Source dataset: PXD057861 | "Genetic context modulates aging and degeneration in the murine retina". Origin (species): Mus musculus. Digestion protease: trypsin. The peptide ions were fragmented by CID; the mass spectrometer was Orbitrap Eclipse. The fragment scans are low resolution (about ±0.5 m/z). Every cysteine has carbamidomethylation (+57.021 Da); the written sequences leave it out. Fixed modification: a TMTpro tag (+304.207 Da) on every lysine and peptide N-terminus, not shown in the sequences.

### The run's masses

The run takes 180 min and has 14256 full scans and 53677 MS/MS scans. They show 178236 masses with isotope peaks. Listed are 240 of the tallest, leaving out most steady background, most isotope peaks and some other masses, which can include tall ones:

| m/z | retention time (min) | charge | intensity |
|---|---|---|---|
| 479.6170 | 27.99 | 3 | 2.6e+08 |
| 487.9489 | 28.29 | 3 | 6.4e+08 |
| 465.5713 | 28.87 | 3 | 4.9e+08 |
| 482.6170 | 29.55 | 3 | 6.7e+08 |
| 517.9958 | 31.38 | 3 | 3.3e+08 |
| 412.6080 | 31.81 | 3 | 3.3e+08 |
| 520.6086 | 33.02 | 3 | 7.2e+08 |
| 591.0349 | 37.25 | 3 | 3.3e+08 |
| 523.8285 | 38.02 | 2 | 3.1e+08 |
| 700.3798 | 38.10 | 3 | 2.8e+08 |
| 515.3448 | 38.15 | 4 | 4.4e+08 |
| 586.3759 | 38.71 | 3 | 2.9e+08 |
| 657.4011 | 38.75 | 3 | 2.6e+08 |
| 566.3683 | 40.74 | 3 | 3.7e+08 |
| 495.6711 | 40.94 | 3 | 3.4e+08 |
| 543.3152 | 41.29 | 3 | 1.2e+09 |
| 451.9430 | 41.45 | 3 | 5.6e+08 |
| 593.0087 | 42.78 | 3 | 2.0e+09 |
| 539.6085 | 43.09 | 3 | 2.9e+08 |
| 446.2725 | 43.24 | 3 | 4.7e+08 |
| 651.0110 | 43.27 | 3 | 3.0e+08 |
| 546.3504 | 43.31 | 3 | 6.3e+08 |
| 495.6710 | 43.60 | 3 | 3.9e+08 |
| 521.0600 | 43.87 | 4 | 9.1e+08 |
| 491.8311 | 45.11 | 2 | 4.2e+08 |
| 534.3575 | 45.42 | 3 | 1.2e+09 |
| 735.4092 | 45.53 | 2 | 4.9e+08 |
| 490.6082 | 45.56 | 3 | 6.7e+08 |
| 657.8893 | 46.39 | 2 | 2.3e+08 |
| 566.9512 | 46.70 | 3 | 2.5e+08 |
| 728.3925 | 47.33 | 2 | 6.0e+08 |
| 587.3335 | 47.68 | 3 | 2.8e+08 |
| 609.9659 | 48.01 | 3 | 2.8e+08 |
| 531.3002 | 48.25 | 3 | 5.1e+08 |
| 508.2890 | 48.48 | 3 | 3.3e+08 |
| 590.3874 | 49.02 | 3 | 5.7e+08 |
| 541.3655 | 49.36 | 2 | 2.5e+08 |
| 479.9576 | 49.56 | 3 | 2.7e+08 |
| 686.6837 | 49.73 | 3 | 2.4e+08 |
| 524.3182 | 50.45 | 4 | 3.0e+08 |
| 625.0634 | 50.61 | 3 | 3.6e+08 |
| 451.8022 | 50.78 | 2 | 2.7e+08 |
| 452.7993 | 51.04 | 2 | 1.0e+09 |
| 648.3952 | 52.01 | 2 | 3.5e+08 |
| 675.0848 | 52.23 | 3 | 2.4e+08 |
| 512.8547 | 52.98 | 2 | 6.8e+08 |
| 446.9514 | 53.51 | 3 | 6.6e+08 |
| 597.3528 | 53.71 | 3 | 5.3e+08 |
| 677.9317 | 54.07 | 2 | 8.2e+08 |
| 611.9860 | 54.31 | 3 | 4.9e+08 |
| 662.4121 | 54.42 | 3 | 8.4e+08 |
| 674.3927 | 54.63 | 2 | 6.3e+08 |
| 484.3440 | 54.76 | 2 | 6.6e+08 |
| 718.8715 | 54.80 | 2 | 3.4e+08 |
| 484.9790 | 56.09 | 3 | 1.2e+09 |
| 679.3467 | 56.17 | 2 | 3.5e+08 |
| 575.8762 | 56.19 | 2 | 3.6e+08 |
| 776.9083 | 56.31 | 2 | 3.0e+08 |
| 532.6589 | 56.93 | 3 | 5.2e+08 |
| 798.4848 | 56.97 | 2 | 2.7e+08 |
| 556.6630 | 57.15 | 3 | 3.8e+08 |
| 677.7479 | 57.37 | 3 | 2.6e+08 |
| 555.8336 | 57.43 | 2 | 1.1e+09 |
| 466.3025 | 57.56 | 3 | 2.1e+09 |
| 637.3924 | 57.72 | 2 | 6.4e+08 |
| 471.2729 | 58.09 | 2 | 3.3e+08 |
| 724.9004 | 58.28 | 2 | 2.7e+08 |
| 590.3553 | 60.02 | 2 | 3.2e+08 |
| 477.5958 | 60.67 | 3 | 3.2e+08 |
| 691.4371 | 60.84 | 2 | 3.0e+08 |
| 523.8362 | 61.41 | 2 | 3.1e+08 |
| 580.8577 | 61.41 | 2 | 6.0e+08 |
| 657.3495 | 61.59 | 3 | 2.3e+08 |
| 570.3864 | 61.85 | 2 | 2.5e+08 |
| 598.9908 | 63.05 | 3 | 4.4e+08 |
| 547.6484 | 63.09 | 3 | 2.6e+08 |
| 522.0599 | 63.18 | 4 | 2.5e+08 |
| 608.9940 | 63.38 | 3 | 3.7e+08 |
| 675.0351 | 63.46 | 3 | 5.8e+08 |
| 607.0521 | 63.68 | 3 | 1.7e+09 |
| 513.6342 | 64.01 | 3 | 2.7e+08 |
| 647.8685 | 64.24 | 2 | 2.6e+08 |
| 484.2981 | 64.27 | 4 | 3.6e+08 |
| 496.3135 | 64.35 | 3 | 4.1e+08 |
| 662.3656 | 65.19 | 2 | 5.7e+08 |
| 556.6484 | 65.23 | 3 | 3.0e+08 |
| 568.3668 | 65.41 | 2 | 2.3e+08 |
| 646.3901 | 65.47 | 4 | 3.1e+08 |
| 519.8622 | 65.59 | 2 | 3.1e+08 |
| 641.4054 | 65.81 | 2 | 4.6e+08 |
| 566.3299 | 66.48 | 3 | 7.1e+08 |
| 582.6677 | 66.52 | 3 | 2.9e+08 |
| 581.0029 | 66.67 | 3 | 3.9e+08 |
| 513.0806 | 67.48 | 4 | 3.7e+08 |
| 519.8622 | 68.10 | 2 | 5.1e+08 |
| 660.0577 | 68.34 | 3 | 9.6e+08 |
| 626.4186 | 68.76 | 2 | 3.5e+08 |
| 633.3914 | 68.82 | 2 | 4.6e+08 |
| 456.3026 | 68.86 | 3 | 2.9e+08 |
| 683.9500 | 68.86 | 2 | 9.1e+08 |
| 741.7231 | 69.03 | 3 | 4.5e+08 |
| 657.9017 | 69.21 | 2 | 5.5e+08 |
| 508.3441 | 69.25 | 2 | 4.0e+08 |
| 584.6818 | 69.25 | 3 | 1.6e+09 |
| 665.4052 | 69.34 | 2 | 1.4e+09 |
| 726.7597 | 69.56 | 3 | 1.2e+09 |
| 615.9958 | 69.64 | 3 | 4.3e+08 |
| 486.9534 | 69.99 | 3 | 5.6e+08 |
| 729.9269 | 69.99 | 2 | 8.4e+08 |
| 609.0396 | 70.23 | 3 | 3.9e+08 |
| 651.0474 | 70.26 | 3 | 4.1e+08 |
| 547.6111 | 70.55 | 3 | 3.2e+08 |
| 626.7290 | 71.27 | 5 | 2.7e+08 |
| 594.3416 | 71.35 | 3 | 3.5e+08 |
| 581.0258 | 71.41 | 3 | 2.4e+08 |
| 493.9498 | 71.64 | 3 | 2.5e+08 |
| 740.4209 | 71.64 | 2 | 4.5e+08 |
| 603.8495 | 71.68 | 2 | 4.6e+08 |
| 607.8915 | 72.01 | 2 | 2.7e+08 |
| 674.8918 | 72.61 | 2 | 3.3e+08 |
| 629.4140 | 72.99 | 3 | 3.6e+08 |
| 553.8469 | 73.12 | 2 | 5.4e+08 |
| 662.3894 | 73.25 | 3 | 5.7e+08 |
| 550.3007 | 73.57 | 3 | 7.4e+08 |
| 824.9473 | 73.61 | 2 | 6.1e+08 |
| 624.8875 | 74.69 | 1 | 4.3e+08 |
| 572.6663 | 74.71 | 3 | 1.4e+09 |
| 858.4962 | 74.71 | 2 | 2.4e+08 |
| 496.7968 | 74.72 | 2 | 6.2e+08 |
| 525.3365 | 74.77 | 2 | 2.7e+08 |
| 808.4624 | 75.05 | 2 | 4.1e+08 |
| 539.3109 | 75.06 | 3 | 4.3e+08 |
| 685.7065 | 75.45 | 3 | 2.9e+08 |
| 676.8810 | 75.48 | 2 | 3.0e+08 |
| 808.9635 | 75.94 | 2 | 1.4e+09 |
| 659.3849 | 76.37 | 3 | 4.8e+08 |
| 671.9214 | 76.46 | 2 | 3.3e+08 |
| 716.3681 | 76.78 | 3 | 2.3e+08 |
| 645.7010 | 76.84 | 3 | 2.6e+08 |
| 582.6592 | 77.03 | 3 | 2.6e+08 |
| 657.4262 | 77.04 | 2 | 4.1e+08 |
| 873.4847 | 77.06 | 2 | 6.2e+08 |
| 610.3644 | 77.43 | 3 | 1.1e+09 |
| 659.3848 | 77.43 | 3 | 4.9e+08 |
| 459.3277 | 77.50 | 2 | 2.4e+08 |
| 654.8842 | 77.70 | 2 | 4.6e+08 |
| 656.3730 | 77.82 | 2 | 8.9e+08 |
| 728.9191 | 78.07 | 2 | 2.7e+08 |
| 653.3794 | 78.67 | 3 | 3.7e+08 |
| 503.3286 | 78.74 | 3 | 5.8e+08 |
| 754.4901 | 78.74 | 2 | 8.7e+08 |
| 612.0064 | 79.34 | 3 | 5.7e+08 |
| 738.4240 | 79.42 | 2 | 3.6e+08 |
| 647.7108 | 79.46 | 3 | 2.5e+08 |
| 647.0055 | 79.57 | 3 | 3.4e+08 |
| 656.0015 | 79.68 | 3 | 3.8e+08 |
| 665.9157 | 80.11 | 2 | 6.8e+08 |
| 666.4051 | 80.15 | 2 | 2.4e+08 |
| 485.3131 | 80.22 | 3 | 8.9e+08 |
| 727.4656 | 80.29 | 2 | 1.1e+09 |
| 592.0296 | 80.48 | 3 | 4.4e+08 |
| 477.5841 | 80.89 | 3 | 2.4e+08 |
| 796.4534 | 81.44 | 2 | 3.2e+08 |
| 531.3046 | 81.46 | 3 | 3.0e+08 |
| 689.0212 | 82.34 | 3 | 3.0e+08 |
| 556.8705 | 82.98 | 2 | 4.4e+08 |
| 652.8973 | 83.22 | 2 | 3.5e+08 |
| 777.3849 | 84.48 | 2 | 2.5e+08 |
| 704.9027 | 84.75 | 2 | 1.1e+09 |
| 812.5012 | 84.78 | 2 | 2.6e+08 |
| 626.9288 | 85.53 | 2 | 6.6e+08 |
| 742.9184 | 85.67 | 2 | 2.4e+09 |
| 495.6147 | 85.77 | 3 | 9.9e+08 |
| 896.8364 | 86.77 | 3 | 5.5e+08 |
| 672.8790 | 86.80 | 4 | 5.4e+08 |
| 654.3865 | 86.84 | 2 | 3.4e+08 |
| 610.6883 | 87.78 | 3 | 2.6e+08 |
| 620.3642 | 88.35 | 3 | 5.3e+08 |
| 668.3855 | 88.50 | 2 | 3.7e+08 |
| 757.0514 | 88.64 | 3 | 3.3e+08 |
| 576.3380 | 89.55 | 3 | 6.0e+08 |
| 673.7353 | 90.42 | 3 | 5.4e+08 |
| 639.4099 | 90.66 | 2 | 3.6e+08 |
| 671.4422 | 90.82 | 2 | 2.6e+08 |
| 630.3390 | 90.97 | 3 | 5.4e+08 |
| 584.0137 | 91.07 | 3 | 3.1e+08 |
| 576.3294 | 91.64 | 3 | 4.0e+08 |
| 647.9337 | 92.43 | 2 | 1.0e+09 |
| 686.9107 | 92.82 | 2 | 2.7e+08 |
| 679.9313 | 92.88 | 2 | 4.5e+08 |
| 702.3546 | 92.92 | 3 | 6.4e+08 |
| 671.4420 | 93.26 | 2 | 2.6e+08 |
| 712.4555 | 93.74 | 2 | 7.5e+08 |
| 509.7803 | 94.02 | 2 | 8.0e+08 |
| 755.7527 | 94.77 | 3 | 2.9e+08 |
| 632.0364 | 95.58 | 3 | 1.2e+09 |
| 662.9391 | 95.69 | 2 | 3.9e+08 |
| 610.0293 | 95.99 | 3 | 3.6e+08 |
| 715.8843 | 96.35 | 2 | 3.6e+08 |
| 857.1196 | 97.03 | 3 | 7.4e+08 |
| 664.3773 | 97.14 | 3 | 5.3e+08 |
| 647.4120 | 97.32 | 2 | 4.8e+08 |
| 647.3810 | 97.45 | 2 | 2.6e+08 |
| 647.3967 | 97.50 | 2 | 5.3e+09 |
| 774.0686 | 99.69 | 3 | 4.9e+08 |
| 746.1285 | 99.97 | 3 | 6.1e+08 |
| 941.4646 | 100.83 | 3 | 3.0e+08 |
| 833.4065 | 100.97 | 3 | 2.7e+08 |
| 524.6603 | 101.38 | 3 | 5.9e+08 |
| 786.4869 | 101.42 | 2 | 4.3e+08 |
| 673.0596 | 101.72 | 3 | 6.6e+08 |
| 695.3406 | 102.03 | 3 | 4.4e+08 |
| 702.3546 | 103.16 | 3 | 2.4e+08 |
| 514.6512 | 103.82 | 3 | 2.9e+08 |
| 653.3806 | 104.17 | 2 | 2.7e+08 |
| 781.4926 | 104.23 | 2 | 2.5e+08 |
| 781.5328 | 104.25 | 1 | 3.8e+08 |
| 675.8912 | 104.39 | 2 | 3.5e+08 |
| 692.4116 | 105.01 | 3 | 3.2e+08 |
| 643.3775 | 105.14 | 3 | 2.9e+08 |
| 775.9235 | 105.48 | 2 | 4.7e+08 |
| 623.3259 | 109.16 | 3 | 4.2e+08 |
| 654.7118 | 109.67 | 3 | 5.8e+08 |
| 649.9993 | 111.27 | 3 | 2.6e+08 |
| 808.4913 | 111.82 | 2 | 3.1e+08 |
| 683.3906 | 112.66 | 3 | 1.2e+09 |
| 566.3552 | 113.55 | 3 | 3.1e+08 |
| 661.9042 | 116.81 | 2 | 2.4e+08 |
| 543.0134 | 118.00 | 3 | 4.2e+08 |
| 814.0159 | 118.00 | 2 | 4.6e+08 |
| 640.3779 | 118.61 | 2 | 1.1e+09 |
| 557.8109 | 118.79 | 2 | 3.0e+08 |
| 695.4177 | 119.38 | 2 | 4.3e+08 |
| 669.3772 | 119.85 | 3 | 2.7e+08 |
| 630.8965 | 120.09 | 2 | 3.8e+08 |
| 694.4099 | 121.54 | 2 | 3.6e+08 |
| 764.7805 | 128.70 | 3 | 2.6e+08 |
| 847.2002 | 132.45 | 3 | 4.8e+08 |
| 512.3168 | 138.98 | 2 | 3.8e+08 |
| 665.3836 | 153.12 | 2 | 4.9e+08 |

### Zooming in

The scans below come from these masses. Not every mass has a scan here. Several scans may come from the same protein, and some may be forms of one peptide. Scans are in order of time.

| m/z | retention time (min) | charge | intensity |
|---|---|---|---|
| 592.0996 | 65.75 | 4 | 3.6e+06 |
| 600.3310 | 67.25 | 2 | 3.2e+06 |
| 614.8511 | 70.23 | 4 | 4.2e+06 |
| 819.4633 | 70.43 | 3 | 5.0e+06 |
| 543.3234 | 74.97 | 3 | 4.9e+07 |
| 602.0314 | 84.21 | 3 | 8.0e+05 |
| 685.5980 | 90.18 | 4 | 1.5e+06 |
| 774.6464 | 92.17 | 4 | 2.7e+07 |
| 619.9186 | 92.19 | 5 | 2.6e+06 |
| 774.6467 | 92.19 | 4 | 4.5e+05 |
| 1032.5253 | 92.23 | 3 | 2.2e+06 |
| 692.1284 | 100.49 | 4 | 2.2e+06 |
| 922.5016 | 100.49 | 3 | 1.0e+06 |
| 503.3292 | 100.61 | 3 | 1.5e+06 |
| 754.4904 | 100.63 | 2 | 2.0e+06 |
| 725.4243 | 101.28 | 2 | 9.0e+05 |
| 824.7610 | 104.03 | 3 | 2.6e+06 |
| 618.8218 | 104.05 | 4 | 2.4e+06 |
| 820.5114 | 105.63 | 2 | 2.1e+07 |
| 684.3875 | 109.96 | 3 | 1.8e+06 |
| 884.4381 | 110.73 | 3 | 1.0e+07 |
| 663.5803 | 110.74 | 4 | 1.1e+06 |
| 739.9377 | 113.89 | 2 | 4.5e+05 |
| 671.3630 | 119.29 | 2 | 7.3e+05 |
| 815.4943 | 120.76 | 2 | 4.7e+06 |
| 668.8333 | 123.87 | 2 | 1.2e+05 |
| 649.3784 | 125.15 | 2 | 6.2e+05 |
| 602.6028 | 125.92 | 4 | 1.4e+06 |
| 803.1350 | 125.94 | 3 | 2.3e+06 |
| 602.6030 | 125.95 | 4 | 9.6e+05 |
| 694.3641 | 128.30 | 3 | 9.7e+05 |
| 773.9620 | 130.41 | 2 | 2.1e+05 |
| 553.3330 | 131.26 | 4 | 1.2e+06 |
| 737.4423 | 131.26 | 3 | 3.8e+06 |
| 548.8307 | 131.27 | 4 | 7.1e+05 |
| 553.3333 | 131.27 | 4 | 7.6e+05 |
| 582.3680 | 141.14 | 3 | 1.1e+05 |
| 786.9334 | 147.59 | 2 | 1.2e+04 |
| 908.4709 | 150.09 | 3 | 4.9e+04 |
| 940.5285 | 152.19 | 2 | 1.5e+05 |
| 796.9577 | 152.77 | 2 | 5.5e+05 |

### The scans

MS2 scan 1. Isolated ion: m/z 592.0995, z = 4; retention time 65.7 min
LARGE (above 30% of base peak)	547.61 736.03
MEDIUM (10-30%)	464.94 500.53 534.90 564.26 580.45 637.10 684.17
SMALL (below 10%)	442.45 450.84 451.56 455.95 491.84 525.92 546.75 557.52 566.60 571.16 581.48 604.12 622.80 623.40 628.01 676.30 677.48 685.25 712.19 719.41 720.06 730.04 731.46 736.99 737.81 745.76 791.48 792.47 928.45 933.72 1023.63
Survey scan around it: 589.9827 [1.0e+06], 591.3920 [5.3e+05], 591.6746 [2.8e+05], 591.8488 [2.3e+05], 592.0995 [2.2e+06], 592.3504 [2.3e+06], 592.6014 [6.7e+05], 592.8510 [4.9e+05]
Marked peaks: 442.45: y2++, 451.56: y1+, 464.94: b5++, 500.53: b6++, 525.92: y8+++, 547.61: y4++ or b2+, 564.26: y9+++, 580.45: b7++, 604.12: y5++, 637.10: b8++, 684.17: y6++, 791.48: b4+, 792.47: b4+ isotope, 928.45: b5+
Peptide candidates:
  LEEDHACIPIKK 0.99
Protein: Elongation factor 2 (Eef2, P58252)

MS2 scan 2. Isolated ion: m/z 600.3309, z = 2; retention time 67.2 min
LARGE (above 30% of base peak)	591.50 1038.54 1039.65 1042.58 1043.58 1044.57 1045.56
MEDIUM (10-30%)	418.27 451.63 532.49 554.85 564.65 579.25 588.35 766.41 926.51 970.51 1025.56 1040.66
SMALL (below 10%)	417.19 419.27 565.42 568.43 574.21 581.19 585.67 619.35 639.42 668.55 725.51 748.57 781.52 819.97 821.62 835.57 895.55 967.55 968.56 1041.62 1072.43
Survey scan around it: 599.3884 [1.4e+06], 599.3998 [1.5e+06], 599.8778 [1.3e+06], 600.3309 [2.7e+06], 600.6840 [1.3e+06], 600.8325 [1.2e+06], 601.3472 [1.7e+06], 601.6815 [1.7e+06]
Marked peaks: 417.19: y3-NH3+, 419.27: b1+, 532.49: b2+, 581.19: y4+, 591.50: p-H2O++, 619.35: b3+, 748.57: b4-H2O+, 766.41: b4+, 781.52: y6+, 926.51: b5+, 1025.56: b6+
Peptide candidates:
  NISFCVR 0.99
Protein: ABC-type organic anion transporter ABCA8A (Abca8a, Q8K442)

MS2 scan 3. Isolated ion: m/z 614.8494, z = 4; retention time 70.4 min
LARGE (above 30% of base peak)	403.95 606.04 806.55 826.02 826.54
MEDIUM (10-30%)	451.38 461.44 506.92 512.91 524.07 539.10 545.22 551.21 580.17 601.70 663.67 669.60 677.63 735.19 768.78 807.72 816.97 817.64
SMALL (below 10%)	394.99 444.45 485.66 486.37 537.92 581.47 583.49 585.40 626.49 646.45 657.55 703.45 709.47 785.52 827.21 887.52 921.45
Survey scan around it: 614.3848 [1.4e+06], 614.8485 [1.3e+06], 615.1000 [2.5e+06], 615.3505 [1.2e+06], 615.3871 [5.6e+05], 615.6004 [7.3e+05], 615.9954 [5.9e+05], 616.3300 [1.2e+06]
Marked peaks: 403.95: y4++, 451.38: y1+, 461.44: y5++, 646.45: b3+, 677.63: y6++, 703.45: b4+, 709.47: y3+, 735.19: y7++, 768.78: b9++, 785.52: y8++, 806.55: y4+, 807.72: y4+ isotope, 816.97: b10-H2O++, 826.02: b10++, 887.52: b6+, 921.45: y5+
Peptide candidates:
  LLDGPSTDKDPEEK 0.99
Protein: Transcription elongation factor A protein 1 (Tcea1, P10711)

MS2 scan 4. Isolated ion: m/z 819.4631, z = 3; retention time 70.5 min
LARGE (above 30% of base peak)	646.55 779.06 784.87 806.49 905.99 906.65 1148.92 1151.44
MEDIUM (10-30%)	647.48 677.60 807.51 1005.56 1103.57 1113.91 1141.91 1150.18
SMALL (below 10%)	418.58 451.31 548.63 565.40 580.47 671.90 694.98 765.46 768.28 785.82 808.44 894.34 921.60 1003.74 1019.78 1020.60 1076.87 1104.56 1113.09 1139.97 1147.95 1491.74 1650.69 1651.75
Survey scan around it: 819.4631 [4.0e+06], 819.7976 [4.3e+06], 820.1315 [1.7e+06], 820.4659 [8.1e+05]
Same neutral mass as scan 3, at another charge and at about the same time. The peaks in common include that scan's b3+, y1+, y4+, y5+ and y6++.
Marked peaks: 451.31: y1+, 580.47: y2+, 646.55: b3+, 647.48: b3+ isotope, 677.60: y6++, 806.49: y4+, 807.51: y4+ isotope, 905.99: y11++, 921.60: y5+, 1003.74: b13++, 1103.57: b8+, 1104.56: b8+ isotope
Peptide candidates:
  LLDGPSTDKDPEEK 0.99
Protein: Transcription elongation factor A protein 1 (Tcea1, P10711)

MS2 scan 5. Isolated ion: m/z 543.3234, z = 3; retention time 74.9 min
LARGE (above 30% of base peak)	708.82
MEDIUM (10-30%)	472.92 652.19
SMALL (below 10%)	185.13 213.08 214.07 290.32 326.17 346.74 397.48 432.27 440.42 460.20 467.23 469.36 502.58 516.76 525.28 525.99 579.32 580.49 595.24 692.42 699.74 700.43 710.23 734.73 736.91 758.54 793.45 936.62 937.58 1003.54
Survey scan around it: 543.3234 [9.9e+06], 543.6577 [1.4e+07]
Marked peaks: nothing assigned
Peptide candidates: unidentified

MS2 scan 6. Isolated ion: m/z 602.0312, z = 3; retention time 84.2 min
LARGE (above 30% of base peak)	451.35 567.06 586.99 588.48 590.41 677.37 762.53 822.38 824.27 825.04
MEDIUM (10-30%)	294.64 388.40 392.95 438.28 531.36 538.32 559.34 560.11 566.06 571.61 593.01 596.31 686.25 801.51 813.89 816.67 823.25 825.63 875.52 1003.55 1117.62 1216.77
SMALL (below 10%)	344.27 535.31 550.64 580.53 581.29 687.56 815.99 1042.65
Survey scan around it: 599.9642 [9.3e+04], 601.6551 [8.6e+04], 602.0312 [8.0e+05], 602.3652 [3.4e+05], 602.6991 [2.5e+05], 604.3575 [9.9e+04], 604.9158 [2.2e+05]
Marked peaks: 294.64: y2++, 344.27: y3++, 438.28: b5++, 451.35: y1+, 531.36: b2+, 559.34: b7++, 588.48: y2+, 596.31: p-H2O+++, 677.37: b9++, 687.56: y3+, 762.53: b4+, 801.51: y4+, 875.52: b5+, 1003.55: b6+, 1042.65: y6+, 1117.62: b7+, 1216.77: b8+
Peptide candidates:
  LLACLQNVHK 0.99
Protein: Huntingtin (Htt, P42859)

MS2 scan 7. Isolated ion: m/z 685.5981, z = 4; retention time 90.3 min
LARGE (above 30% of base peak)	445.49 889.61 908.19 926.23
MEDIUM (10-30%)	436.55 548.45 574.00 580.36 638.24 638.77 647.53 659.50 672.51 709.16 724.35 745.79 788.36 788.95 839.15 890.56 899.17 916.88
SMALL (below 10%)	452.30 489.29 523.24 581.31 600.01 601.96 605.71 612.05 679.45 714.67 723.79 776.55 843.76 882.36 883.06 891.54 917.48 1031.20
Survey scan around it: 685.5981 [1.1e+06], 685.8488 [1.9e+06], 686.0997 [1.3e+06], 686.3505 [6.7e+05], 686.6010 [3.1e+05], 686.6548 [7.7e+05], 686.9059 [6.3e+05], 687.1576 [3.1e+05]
Marked peaks: 445.49: y7++ or b5++, 452.30: y3+, 580.36: y4+, 581.31: y4+ isotope, 601.96: y10++, 647.53: a3+ or b9++, 659.50: y11++, 679.45: y5+, 723.79: y12++, 776.55: b4+, 788.36: y13++, 839.15: y14++, 882.36: y15++, 889.61: y7+ or b5+, 926.23: y16++ or b14++, 1031.20: b16++
Peptide candidates:
  LQETLSSTEEDPSEPLVQNYR 0.99
Protein: Carbonic anhydrase 14 (Ca14, Q9WVT6)

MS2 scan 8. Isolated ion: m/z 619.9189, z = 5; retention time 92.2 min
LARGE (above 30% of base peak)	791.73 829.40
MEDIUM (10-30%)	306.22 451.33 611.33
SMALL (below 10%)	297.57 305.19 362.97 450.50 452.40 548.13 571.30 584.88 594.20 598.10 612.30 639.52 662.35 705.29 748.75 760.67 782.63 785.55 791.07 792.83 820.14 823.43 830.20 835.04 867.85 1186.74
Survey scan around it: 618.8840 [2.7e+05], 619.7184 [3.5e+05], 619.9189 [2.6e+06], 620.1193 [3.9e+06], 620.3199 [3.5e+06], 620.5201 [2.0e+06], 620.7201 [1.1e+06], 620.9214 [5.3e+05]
Marked peaks: 306.22: y2++, 451.33: y1+, 452.40: y1+ isotope, 611.33: y2+, 612.30: y2+ isotope, 791.73: b18+++, 829.40: b19+++
Peptide candidates:
  CEAFGWHTIIVDGHSVEELCK 0.90
Protein: Transketolase (Tkt, P40142)

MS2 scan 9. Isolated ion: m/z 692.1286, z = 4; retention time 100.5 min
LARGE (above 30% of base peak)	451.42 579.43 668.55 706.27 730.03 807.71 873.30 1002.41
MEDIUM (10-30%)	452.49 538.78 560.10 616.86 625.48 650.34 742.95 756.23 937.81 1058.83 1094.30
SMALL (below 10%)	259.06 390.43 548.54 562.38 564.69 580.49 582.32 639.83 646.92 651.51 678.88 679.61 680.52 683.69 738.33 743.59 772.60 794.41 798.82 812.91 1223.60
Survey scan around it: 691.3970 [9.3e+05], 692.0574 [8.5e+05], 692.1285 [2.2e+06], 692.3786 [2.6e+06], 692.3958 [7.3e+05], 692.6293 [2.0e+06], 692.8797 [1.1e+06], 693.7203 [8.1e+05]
Marked peaks: 451.42: y1+, 562.38: y2-NH3+, 579.43: y2+, 580.49: y2+ isotope, 650.34: y3+, 651.51: y3+ isotope, 678.88: b6++, 742.95: b7++, 807.71: b8++, 873.30: b9++, 937.81: b10++, 1002.41: b11++, 1058.83: b12++, 1094.30: b13++
Peptide candidates:
  FKDEDLQEMEELAQK 0.99
Protein: MAGUK p55 subfamily member 4 (Mpp4, Q6P7F1)

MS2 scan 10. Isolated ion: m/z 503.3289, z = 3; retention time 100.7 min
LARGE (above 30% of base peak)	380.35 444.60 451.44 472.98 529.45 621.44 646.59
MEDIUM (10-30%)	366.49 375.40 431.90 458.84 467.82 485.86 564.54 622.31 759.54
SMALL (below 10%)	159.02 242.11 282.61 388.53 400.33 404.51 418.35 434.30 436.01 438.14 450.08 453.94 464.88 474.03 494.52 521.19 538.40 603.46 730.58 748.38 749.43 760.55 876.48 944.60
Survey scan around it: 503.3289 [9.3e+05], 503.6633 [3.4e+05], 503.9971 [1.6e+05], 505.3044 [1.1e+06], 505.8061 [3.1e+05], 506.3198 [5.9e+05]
Marked peaks: 375.40: y4++, 380.35: b4++, 431.90: y5++, 434.30: y1-NH3+, 444.60: b5++, 451.44: y1+, 472.98: b6++, 529.45: b7++, 564.54: y2+, 603.46: y3-H2O+, 621.44: y3+, 622.31: y3+ isotope, 646.59: b3+, 759.54: b4+, 760.55: b4+ isotope, 944.60: b6+
Peptide candidates:
  DILLQGLK 0.99
Protein: Serine/threonine-protein kinase VRK1 (Vrk1, Q80X41)

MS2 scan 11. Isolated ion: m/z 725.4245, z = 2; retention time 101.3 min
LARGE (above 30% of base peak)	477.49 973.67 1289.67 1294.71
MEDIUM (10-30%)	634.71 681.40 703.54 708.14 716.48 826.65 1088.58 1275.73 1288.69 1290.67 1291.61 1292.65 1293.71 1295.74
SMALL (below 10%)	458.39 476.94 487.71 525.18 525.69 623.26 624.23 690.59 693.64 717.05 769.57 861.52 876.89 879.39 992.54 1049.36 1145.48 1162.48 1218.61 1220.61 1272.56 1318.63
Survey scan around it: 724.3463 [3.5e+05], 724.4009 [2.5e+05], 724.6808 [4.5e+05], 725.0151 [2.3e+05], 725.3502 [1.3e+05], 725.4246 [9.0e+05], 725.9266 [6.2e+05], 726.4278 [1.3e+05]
Marked peaks: 458.39: y4+, 477.49: b2+, 624.23: b3+, 681.40: b4+, 716.48: p-H2O++, 769.57: y7+, 826.65: y8+, 861.52: b6-H2O+, 879.39: b6+, 973.67: y9+, 992.54: b7+, 1049.36: b8+, 1088.58: y10+, 1162.48: b9+, 1275.73: b10+
Peptide candidates:
  GDFGPTLGLLR 0.99
Protein: Myocyte-specific enhancer factor 2D (Mef2d, Q63943)

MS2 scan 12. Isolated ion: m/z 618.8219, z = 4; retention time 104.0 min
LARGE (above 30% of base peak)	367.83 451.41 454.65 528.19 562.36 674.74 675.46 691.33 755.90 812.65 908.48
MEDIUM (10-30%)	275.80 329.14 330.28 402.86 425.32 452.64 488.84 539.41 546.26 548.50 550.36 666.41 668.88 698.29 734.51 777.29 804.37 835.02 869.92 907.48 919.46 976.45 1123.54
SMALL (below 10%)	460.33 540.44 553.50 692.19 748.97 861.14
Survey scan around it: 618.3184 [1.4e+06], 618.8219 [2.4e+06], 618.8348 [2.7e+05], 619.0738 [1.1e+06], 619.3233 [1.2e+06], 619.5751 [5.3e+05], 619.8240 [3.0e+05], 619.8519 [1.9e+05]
Marked peaks: 275.80: y2++, 367.83: y4++, 402.86: b4++, 425.32: y5++, 451.41: y1+, 460.33: b5++, 488.84: b6++, 546.26: y7++, 550.36: y2+, 562.36: b2+, 666.41: y9-H2O++, 675.46: y9++, 691.33: b3+ or b9++, 734.51: y4+, 748.97: y10++, 755.90: b10++, 777.29: y11++, 804.37: b4+, 812.65: b11++, 835.02: y12++, 861.14: b12-H2O++, 869.92: b12++, 919.46: b5+, 976.45: b6+, 1123.54: b7+
Peptide candidates:
  EQELDGFEEELDPSVK 0.99
Protein: ABC-type organic anion transporter ABCA8A (Abca8a, Q8K442)

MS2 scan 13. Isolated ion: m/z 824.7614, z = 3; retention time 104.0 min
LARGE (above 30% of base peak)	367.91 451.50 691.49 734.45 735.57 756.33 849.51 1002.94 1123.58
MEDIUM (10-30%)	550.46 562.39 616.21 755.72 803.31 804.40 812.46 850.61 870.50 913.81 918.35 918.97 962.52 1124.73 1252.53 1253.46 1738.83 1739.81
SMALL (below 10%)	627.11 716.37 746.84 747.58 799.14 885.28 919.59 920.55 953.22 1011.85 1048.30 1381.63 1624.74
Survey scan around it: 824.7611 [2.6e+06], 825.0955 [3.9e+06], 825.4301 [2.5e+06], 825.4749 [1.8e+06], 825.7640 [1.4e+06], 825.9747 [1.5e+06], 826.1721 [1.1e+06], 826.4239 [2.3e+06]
The same neutral mass as scan 12, in a different charge state and at about the same time. Shared peaks include that scan's b4+, b7+, b10++, b11++, y1+, y2+, y4+ and y4++.
Marked peaks: 367.91: y4++, 451.50: y1+, 550.46: y2+, 562.39: b2+, 627.11: b8++, 691.49: b9++ or b3+, 716.37: y4-H2O+, 734.45: y4+, 735.57: y4+ isotope, 746.84: b10-H2O++, 756.33: b10++, 803.31: b11-H2O++, 804.40: b4+, 812.46: b11++, 849.51: y5+, 850.61: y5+ isotope, 918.35: b13++, 953.22: b14-H2O++, 962.52: y6+, 1123.58: b7+, 1124.73: b7+ isotope, 1252.53: b8+, 1253.46: b8+ isotope, 1381.63: b9+, 1738.83: b12+, 1739.81: b12+ isotope
Peptide candidates:
  EQELDGFEEELDPSVK 0.99
Protein: ABC-type organic anion transporter ABCA8A (Abca8a, Q8K442)

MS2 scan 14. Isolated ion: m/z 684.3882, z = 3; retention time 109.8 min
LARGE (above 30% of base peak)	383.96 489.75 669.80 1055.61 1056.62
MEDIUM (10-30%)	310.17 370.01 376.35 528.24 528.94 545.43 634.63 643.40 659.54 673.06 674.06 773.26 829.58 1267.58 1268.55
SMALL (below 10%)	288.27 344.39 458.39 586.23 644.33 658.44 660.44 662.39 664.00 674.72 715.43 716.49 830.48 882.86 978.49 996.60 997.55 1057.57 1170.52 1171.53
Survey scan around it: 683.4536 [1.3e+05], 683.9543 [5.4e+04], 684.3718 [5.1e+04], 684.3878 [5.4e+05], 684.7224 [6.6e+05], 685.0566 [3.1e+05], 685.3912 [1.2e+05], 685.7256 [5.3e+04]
Marked peaks: 288.27: y2+, 344.39: b4++, 376.35: b1+, 458.39: y4+, 545.43: y5+, 634.63: y12++, 658.44: y6+, 659.54: a4+, 715.43: y7+, 829.58: y8+, 830.48: y8+ isotope, 996.60: b7+, 1055.61: y10+, 1056.62: y10+ isotope, 1170.52: y11+, 1267.58: y12+
Peptide candidates:
  ALPTPPDPENGLSGILR 0.99
Protein: MAGUK p55 subfamily member 4 (Mpp4, Q6P7F1)

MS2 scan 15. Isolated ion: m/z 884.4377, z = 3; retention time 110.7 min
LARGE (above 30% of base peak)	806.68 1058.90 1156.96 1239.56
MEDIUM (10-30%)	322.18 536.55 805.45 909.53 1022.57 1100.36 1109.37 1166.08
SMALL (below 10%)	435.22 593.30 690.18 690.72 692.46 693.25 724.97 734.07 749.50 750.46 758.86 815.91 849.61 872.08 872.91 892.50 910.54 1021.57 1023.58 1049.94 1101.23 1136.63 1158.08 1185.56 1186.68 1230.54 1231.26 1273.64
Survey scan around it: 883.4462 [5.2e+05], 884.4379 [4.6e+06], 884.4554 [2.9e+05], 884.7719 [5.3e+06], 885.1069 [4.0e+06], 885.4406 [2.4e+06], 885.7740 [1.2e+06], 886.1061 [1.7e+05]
Marked peaks: 322.18: y2+, 435.22: y3+, 593.30: b3+, 692.46: b4+, 724.97: b11-H2O++, 734.07: b11++, 749.50: y6+, 758.86: y12++, 805.45: b5+, 806.68: b12-H2O++, 909.53: y7+, 910.54: y7+ isotope, 1021.57: b7+, 1022.57: y8+, 1023.58: y8+ isotope, 1058.90: b16++, 1100.36: b17-H2O++, 1109.37: b17++, 1136.63: b8+, 1156.96: b18-H2O++, 1185.56: y9+, 1239.56: b19++
Peptide candidates:
  SSNVLSEDQDSYLCNVTLFR 0.99
Protein: V-type proton ATPase subunit C 1 (Atp6v1c1, Q9Z1G3)

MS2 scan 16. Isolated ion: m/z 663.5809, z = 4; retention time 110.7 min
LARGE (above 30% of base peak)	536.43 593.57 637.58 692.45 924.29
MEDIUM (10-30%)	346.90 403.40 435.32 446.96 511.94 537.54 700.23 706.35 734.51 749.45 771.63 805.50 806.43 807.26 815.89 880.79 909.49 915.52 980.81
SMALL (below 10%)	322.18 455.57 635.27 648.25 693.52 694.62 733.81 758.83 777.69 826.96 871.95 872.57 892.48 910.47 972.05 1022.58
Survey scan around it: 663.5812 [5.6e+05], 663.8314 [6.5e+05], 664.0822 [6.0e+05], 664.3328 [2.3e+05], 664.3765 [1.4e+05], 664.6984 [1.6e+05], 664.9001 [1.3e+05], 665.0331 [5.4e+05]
The same neutral mass as scan 15, in a different charge state and at about the same time. The peaks in common include scan 15's b5+, b11++, y2+, y3+, y6+, y7+, y8+ and y12++.
Marked peaks: 322.18: y2+, 346.90: b4++, 403.40: b5++, 435.32: y3+, 455.57: y7++, 511.94: y8++, 536.43: y4+, 537.54: y4+ isotope, 593.57: y9++, 692.45: b4+, 693.52: b4+ isotope, 733.81: b11++, 749.45: y6+, 758.83: y12++, 805.50: b5+, 806.43: b12-H2O++, 880.79: y14++, 909.49: y7+, 910.47: y7+ isotope, 924.29: y15++, 980.81: y16++, 1022.58: y8+
Peptide candidates:
  SSNVLSEDQDSYLCNVTLFR 0.99
Protein: V-type proton ATPase subunit C 1 (Atp6v1c1, Q9Z1G3)

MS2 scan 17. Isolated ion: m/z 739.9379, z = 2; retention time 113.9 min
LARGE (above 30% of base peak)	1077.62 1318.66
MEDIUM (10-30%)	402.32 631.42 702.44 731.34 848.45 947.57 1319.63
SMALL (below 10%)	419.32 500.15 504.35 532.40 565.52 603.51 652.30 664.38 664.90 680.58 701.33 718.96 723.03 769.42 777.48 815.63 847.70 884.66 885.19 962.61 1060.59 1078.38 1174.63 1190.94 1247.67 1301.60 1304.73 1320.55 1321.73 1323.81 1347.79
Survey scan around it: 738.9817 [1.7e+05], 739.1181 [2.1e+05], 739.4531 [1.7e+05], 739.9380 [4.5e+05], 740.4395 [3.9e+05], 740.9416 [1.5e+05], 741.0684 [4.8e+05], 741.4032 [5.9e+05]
Marked peaks: 402.32: y3+, 419.32: b1+, 504.35: a2+, 532.40: b2+, 603.51: a3+, 631.42: b3+, 664.38: y5+, 702.44: b4+, 777.48: y6+, 815.63: b5+, 848.45: y7+, 947.57: y8+, 962.61: b6+, 1060.59: y9+ or b7-NH3+, 1077.62: b7+, 1190.94: b8+, 1304.73: b9+
Peptide candidates:
  NLVAIFDINR 0.99
Protein: Transketolase (Tkt, P40142)

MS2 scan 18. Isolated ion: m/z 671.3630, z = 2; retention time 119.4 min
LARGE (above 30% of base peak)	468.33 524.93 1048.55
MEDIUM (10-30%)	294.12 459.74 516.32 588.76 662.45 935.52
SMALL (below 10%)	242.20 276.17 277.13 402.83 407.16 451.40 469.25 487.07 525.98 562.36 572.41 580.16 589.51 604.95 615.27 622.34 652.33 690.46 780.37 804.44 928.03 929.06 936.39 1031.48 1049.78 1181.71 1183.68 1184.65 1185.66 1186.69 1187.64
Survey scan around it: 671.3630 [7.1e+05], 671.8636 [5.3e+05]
Marked peaks: 276.17: y2-H2O+, 294.12: y2+, 407.16: y3+, 562.36: b3+, 652.33: y5+, 690.46: b4+, 780.37: y6+, 804.44: b5+, 935.52: b6+, 936.39: b6+ isotope, 1048.55: b7+
Peptide candidates:
  SGIQNMLQF 0.99
Protein: NFU1 iron-sulfur cluster scaffold homolog, mitochondrial (Nfu1, Q9QZ23)

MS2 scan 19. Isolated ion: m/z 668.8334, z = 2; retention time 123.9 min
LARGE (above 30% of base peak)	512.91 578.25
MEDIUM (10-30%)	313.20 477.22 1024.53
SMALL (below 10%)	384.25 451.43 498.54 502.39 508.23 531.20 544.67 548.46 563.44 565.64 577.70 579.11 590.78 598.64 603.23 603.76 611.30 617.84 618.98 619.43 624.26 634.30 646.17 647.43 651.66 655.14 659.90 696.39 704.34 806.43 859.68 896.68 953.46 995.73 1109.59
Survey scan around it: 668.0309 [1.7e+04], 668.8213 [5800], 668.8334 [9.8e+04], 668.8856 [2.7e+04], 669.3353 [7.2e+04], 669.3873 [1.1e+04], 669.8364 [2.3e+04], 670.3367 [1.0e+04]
Marked peaks: 313.20: y2+, 384.25: y3+, 531.20: y4+, 578.25: a3+, 659.90: p-H2O++, 806.43: b5+, 953.46: b6+, 1024.53: b7+
Peptide candidates:
  GFPAEFAMY 0.99
Protein: Casein kinase I isoform alpha (Csnk1a1, Q8BK63)

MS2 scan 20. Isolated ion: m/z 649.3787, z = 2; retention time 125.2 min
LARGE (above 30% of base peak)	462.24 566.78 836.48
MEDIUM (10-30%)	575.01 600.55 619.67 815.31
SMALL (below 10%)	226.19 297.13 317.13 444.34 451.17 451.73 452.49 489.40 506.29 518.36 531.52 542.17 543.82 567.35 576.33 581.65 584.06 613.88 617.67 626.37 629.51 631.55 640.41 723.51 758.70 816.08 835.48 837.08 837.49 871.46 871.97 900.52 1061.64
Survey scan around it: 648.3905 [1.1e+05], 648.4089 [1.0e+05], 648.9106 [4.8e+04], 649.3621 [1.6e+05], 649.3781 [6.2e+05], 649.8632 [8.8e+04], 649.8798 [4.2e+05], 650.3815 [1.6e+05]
Marked peaks: 462.24: y4+, 640.41: p-H2O++, 723.51: b4+, 836.48: b5+, 1061.64: b7+
Peptide candidates:
  ALYALPQAF 0.98
Protein: BBSome complex member BBS1 (Bbs1, Q3V3N7)

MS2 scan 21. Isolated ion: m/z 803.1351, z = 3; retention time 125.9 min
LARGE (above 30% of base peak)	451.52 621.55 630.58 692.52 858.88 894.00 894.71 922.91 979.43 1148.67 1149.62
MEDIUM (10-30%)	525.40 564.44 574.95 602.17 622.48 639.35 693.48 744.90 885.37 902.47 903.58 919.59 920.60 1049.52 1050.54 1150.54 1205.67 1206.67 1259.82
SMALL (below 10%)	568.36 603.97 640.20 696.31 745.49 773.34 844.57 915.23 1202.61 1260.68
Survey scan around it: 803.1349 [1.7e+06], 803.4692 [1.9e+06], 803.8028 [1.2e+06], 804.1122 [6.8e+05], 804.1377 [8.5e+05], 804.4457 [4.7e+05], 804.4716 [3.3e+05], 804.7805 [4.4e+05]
Marked peaks: 451.52: y1+, 525.40: b7++, 564.44: y2+, 574.95: b8++, 602.17: y10++, 621.55: y3+, 622.48: y3+ isotope, 630.58: y11++, 692.52: y4+, 693.48: y4+ isotope, 773.34: b13++, 858.88: b15++, 894.00: b16++, 902.47: b6+, 903.58: b6+ isotope, 919.59: y7+, 922.91: b17++, 979.43: b18++, 1049.52: b7+, 1050.54: b7+ isotope, 1148.67: b8+, 1149.62: b8+ isotope, 1202.61: y10+, 1205.67: b9+, 1206.67: b9+ isotope, 1259.82: y11+, 1260.68: y11+ isotope
Peptide candidates:
  IGDLQAFVGPDAGGIAGLK 0.99
Protein: a variant or close relative of Amino acid transporter heavy chain SLC3A2 (Slc3a2, P10852)

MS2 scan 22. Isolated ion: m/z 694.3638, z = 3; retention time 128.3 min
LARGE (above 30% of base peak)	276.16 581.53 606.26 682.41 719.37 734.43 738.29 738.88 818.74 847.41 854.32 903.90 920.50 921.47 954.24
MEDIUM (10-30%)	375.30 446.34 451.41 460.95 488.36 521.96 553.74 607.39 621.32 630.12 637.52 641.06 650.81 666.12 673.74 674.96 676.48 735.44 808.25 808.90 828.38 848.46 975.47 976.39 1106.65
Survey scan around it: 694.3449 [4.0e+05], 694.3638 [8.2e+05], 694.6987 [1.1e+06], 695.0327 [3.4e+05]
Marked peaks: 276.16: y2+, 375.30: y3+, 446.34: y4+, 460.95: b6++, 488.36: y8++, 553.74: b7++, 581.53: y9++, 606.26: y5+, 621.32: b4+, 719.37: y6+, 734.43: b5+, 735.44: b5+ isotope, 738.88: b10++, 818.74: b11++, 847.41: y7+, 848.46: y7+ isotope, 854.32: b12++, 903.90: b13++, 920.50: b6+, 921.47: b6+ isotope, 954.24: b14++, 975.47: y8+, 976.39: y8+ isotope, 1106.65: b7+
Peptide candidates:
  GGMALWWQQLCAVTR 0.99
Protein: ABC-type organic anion transporter ABCA8A (Abca8a, Q8K442)

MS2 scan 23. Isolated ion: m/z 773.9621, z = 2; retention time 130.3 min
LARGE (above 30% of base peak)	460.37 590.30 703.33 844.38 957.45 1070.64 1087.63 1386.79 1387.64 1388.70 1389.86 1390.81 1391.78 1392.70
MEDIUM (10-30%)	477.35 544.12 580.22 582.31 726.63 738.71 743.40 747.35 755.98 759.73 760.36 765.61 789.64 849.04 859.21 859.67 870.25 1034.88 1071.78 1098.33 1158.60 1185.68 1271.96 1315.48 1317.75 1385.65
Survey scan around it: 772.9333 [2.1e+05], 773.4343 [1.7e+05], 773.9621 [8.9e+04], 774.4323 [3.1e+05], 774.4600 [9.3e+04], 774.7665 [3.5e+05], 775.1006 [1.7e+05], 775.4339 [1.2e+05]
Marked peaks: 460.37: y4+, 477.35: b2+, 590.30: b3+, 703.33: b4+, 760.36: b5+, 844.38: y8+, 859.67: b6+, 957.45: y9+, 1070.64: y10+, 1071.78: y10+ isotope, 1087.63: b8+, 1158.60: b9+, 1185.68: y11+, 1271.96: b10+
Peptide candidates:
  GDLIGVVEALTR 0.99
Protein: Patatin-like phospholipase domain-containing protein 6 (Pnpla6, Q3TRM4)

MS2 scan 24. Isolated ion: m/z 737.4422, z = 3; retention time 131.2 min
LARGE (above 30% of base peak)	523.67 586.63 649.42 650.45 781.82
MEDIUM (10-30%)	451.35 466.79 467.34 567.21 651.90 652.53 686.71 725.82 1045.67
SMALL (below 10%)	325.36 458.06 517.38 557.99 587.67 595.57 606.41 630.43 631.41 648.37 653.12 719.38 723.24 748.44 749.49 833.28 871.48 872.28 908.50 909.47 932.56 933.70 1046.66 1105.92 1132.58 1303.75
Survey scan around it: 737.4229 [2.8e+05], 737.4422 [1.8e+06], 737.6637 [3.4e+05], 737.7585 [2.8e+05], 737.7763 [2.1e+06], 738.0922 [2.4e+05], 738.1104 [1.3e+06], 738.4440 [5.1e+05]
Marked peaks: 325.36: y3++, 451.35: y1+, 466.79: b6++, 523.67: b7++, 557.99: b8-H2O++, 567.21: b8++, 586.63: b9-H2O++, 595.57: b9++, 606.41: b3+, 649.42: y3+, 650.45: y3+ isotope, 651.90: b10++, 719.38: b4+, 748.44: y4+, 749.49: y4+ isotope, 781.82: b12++, 871.48: b14-H2O++, 908.50: y5+, 909.47: y5+ isotope, 932.56: b6+, 933.70: b6+ isotope, 1045.67: b7+, 1046.66: b7+ isotope, 1132.58: b8+
Peptide candidates:
  STLLNVLSGLCVPTK 0.99
Protein: ABC-type organic anion transporter ABCA8A (Abca8a, Q8K442)

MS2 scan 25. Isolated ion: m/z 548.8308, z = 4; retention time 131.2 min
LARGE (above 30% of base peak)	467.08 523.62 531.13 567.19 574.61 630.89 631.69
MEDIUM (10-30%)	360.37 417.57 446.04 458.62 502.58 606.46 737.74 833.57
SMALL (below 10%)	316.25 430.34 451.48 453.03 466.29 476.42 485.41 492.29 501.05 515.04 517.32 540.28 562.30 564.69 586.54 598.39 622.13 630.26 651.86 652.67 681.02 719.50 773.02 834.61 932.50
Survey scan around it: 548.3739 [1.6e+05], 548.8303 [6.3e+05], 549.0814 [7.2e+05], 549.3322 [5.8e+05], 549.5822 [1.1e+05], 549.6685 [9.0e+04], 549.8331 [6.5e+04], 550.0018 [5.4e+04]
Relative to scan 24, the neutral mass is about 18.01 Da lighter. The peaks in common include scan 24's b3+, b4+, b6+, b6++, b7++, b8++ and y1+. Shifted by that mass: scan 24's y3+ to 631.69.
Marked peaks: 360.37: b4++, 417.57: b5++, 446.04: y5++, 451.48: y1+, 467.08: b6++, 502.58: y6++, 517.32: y2-NH3+, 523.62: b7++, 531.13: y7++, 567.19: b8++, 574.61: y8++, 586.54: b9-H2O++, 606.46: b3+, 622.13: y9-H2O++, 630.89: y9++, 631.69: y3+, 719.50: b4+, 737.74: y11++, 833.57: b5+, 834.61: b5+ isotope, 932.50: b6+
Peptide candidates:
  STLLNVLSGLCVPT[Dehydrated]K 0.90
Protein: ABC-type organic anion transporter ABCA8A (Abca8a, Q8K442)

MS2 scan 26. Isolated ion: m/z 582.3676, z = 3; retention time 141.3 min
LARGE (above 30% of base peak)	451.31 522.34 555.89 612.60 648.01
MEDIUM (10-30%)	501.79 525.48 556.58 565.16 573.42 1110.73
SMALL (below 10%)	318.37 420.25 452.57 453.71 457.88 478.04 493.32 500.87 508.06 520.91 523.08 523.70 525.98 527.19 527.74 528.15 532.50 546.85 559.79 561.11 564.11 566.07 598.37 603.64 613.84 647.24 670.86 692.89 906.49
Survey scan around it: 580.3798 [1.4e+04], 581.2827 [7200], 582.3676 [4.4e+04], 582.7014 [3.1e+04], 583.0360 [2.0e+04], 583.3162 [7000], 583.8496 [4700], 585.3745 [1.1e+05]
Marked peaks: 318.37: y3++, 420.25: y5++, 451.31: y1+, 453.71: b5++, 478.04: y6++, 522.34: y2+, 525.48: y7-H2O++, 527.19: b6++, 546.85: b7-H2O++, 555.89: b7++, 565.16: b2+, 612.60: b8++, 648.01: b9++, 906.49: b5+, 1110.73: b7+
Peptide candidates:
  LFLIDFGLAK 0.99
Protein: Casein kinase I isoform alpha (Csnk1a1, Q8BK63)

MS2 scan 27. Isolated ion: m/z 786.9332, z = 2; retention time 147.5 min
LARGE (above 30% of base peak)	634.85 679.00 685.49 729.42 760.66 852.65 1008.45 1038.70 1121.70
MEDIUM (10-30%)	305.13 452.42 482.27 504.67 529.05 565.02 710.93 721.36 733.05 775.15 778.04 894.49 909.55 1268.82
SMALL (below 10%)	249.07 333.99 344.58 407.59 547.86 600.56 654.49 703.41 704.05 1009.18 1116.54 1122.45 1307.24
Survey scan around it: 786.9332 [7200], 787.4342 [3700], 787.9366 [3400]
Marked peaks: 305.13: y3+, 452.42: b1+ or y4+, 654.49: b3+, 703.41: y7-H2O+, 721.36: y7+, 778.04: p-H2O++, 852.65: b5+, 909.55: b6+, 1008.45: b7+, 1121.70: y11+ or b8+, 1268.82: b9+
Peptide candidates:
  FSDVVGVIFTNA 0.99
Protein: ABC-type organic anion transporter ABCA8A (Abca8a, Q8K442)

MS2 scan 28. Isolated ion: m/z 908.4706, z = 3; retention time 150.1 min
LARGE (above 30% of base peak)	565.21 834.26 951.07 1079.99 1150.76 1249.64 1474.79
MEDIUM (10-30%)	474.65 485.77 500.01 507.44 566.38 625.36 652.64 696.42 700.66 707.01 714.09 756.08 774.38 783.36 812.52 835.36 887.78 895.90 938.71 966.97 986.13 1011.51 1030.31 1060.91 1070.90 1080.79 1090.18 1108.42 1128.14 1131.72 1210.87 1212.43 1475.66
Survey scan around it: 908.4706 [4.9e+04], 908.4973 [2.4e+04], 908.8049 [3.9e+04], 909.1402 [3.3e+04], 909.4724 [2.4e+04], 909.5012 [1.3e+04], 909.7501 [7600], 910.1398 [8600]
Marked peaks: 565.21: y5+, 566.38: y5+ isotope, 696.42: b3+, 834.26: y8+, 835.36: y8+ isotope, 895.90: b13++, 1079.99: b17++, 1108.42: b18++, 1150.76: b7+, 1249.64: b8+, 1474.79: y14+, 1475.66: y14+ isotope
Peptide candidates:
  YVEPIEDVPCGNIVGLVGVDQF 0.60
  something unlisted 0.40
Protein: Elongation factor 2 (Eef2, P58252), if the peptide is right

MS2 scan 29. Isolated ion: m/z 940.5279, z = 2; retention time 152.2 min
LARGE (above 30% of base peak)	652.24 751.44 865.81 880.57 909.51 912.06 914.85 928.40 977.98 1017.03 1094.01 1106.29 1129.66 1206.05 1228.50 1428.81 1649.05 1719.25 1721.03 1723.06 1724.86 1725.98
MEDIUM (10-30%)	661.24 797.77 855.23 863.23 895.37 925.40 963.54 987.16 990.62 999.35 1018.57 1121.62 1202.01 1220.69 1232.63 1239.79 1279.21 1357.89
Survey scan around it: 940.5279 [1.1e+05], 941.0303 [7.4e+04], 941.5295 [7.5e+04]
Marked peaks: 652.24: b3+, 751.44: b4+, 880.57: b5+, 990.62: b6-H2O+, 1121.62: b7+, 1129.66: y10+, 1220.69: b8+, 1357.89: y12+, 1428.81: y13+, 1649.05: b12+
Peptide candidates:
  FAEVEQLVSLLN[Deamidated]GR 0.90
Protein: ABC-type organic anion transporter ABCA8A (Abca8a, Q8K442)

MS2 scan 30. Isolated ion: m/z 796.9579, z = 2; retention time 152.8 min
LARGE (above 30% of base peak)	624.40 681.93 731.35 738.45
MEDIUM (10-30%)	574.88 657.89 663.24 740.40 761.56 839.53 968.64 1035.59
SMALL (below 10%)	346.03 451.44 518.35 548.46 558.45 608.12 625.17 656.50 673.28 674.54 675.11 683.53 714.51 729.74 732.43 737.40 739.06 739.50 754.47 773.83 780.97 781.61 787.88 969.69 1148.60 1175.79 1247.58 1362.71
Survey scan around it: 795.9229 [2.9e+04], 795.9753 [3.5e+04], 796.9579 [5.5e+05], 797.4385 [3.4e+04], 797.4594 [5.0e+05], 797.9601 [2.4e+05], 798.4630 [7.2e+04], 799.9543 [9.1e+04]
Marked peaks: 346.03: y3+, 558.45: y5+, 674.54: b3-H2O+, 754.47: y7+, 787.88: p-H2O++, 839.53: b4+, 1035.59: b6+, 1148.60: b7+, 1175.79: y10+, 1247.58: b8+, 1362.71: b9+
Peptide candidates:
  LNCFPVLVDIV 0.99
Protein: ABC-type organic anion transporter ABCA8A (Abca8a, Q8K442)

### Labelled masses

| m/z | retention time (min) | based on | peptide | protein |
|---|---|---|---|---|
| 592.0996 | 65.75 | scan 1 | LEEDHACIPIKK | Eef2 |
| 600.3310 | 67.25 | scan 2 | NISFCVR | Abca8a |
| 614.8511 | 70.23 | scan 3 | LLDGPSTDKDPEEK | Tcea1 |
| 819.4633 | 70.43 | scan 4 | LLDGPSTDKDPEEK | Tcea1 |
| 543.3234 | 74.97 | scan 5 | unlabelled | - |
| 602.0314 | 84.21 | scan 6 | LLACLQNVHK | Htt |
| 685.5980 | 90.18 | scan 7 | LQETLSSTEEDPSEPLVQNYR | Ca14 |
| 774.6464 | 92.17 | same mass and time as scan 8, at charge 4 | CEAFGWHTIIVDGHSVEELCK | Tkt |
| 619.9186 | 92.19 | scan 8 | CEAFGWHTIIVDGHSVEELCK | Tkt |
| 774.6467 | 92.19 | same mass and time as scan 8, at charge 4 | CEAFGWHTIIVDGHSVEELCK | Tkt |
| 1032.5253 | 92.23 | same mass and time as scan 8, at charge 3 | CEAFGWHTIIVDGHSVEELCK | Tkt |
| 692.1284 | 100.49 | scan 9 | FKDEDLQEMEELAQK | Mpp4 |
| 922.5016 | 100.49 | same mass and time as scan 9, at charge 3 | FKDEDLQEMEELAQK | Mpp4 |
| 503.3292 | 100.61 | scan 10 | DILLQGLK | Vrk1 |
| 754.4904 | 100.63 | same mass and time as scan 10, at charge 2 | DILLQGLK | Vrk1 |
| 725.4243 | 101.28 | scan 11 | GDFGPTLGLLR | Mef2d |
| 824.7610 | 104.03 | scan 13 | EQELDGFEEELDPSVK | Abca8a |
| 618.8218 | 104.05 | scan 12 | EQELDGFEEELDPSVK | Abca8a |
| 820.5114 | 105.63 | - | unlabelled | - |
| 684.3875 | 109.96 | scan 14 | ALPTPPDPENGLSGILR | Mpp4 |
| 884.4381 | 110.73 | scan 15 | SSNVLSEDQDSYLCNVTLFR | Atp6v1c1 |
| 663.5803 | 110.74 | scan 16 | SSNVLSEDQDSYLCNVTLFR | Atp6v1c1 |
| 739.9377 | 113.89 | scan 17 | NLVAIFDINR | Tkt |
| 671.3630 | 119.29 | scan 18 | SGIQNMLQF | Nfu1 |
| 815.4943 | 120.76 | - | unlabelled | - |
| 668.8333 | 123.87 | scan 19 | GFPAEFAMY | Csnk1a1 |
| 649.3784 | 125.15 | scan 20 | ALYALPQAF | Bbs1 |
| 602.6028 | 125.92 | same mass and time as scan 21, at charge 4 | IGDLQAFVGPDAGGIAGLK | a variant or close relative of Slc3a2 |
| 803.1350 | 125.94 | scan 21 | IGDLQAFVGPDAGGIAGLK | a variant or close relative of Slc3a2 |
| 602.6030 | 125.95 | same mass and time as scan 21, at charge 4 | IGDLQAFVGPDAGGIAGLK | a variant or close relative of Slc3a2 |
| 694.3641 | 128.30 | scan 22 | GGMALWWQQLCAVTR | Abca8a |
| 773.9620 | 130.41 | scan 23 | GDLIGVVEALTR | Pnpla6 |
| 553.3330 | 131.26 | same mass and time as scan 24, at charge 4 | STLLNVLSGLCVPTK | Abca8a |
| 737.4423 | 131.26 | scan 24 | STLLNVLSGLCVPTK | Abca8a |
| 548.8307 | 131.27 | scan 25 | STLLNVLSGLCVPT[Dehydrated]K | Abca8a |
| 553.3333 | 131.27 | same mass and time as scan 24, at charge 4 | STLLNVLSGLCVPTK | Abca8a |
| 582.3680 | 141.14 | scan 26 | LFLIDFGLAK | Csnk1a1 |
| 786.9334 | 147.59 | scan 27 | FSDVVGVIFTNA | Abca8a |
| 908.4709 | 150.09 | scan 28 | YVEPIEDVPCGNIVGLVGVDQF (uncertain) | Eef2, if the peptide is right |
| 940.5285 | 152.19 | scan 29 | FAEVEQLVSLLN[Deamidated]GR | Abca8a |
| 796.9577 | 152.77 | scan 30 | LNCFPVLVDIV | Abca8a |

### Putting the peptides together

- Scans 2, 12, 13, 22, 24, 25, 27, 29 and 30: 7 peptides of ABC-type organic anion transporter ABCA8A (Abca8a, Q8K442). These scans cover residues 121-132, 521-535, 816-829, 834-848, 977-987, 1307-1313 and 1596-1611 of its 1620 residues.
- Scans 8 and 17: 2 peptides of Transketolase (Tkt, P40142). These scans cover residues 177-186 and 206-226 of its 623 residues.
- Scans 9 and 14: 2 peptides of MAGUK p55 subfamily member 4 (Mpp4, Q6P7F1). These scans cover residues 16-32 and 571-585 of its 635 residues.
- Scans 19 and 26: 2 peptides of Casein kinase I isoform alpha (Csnk1a1, Q8BK63). These scans cover residues 153-162 and 251-259 of its 337 residues.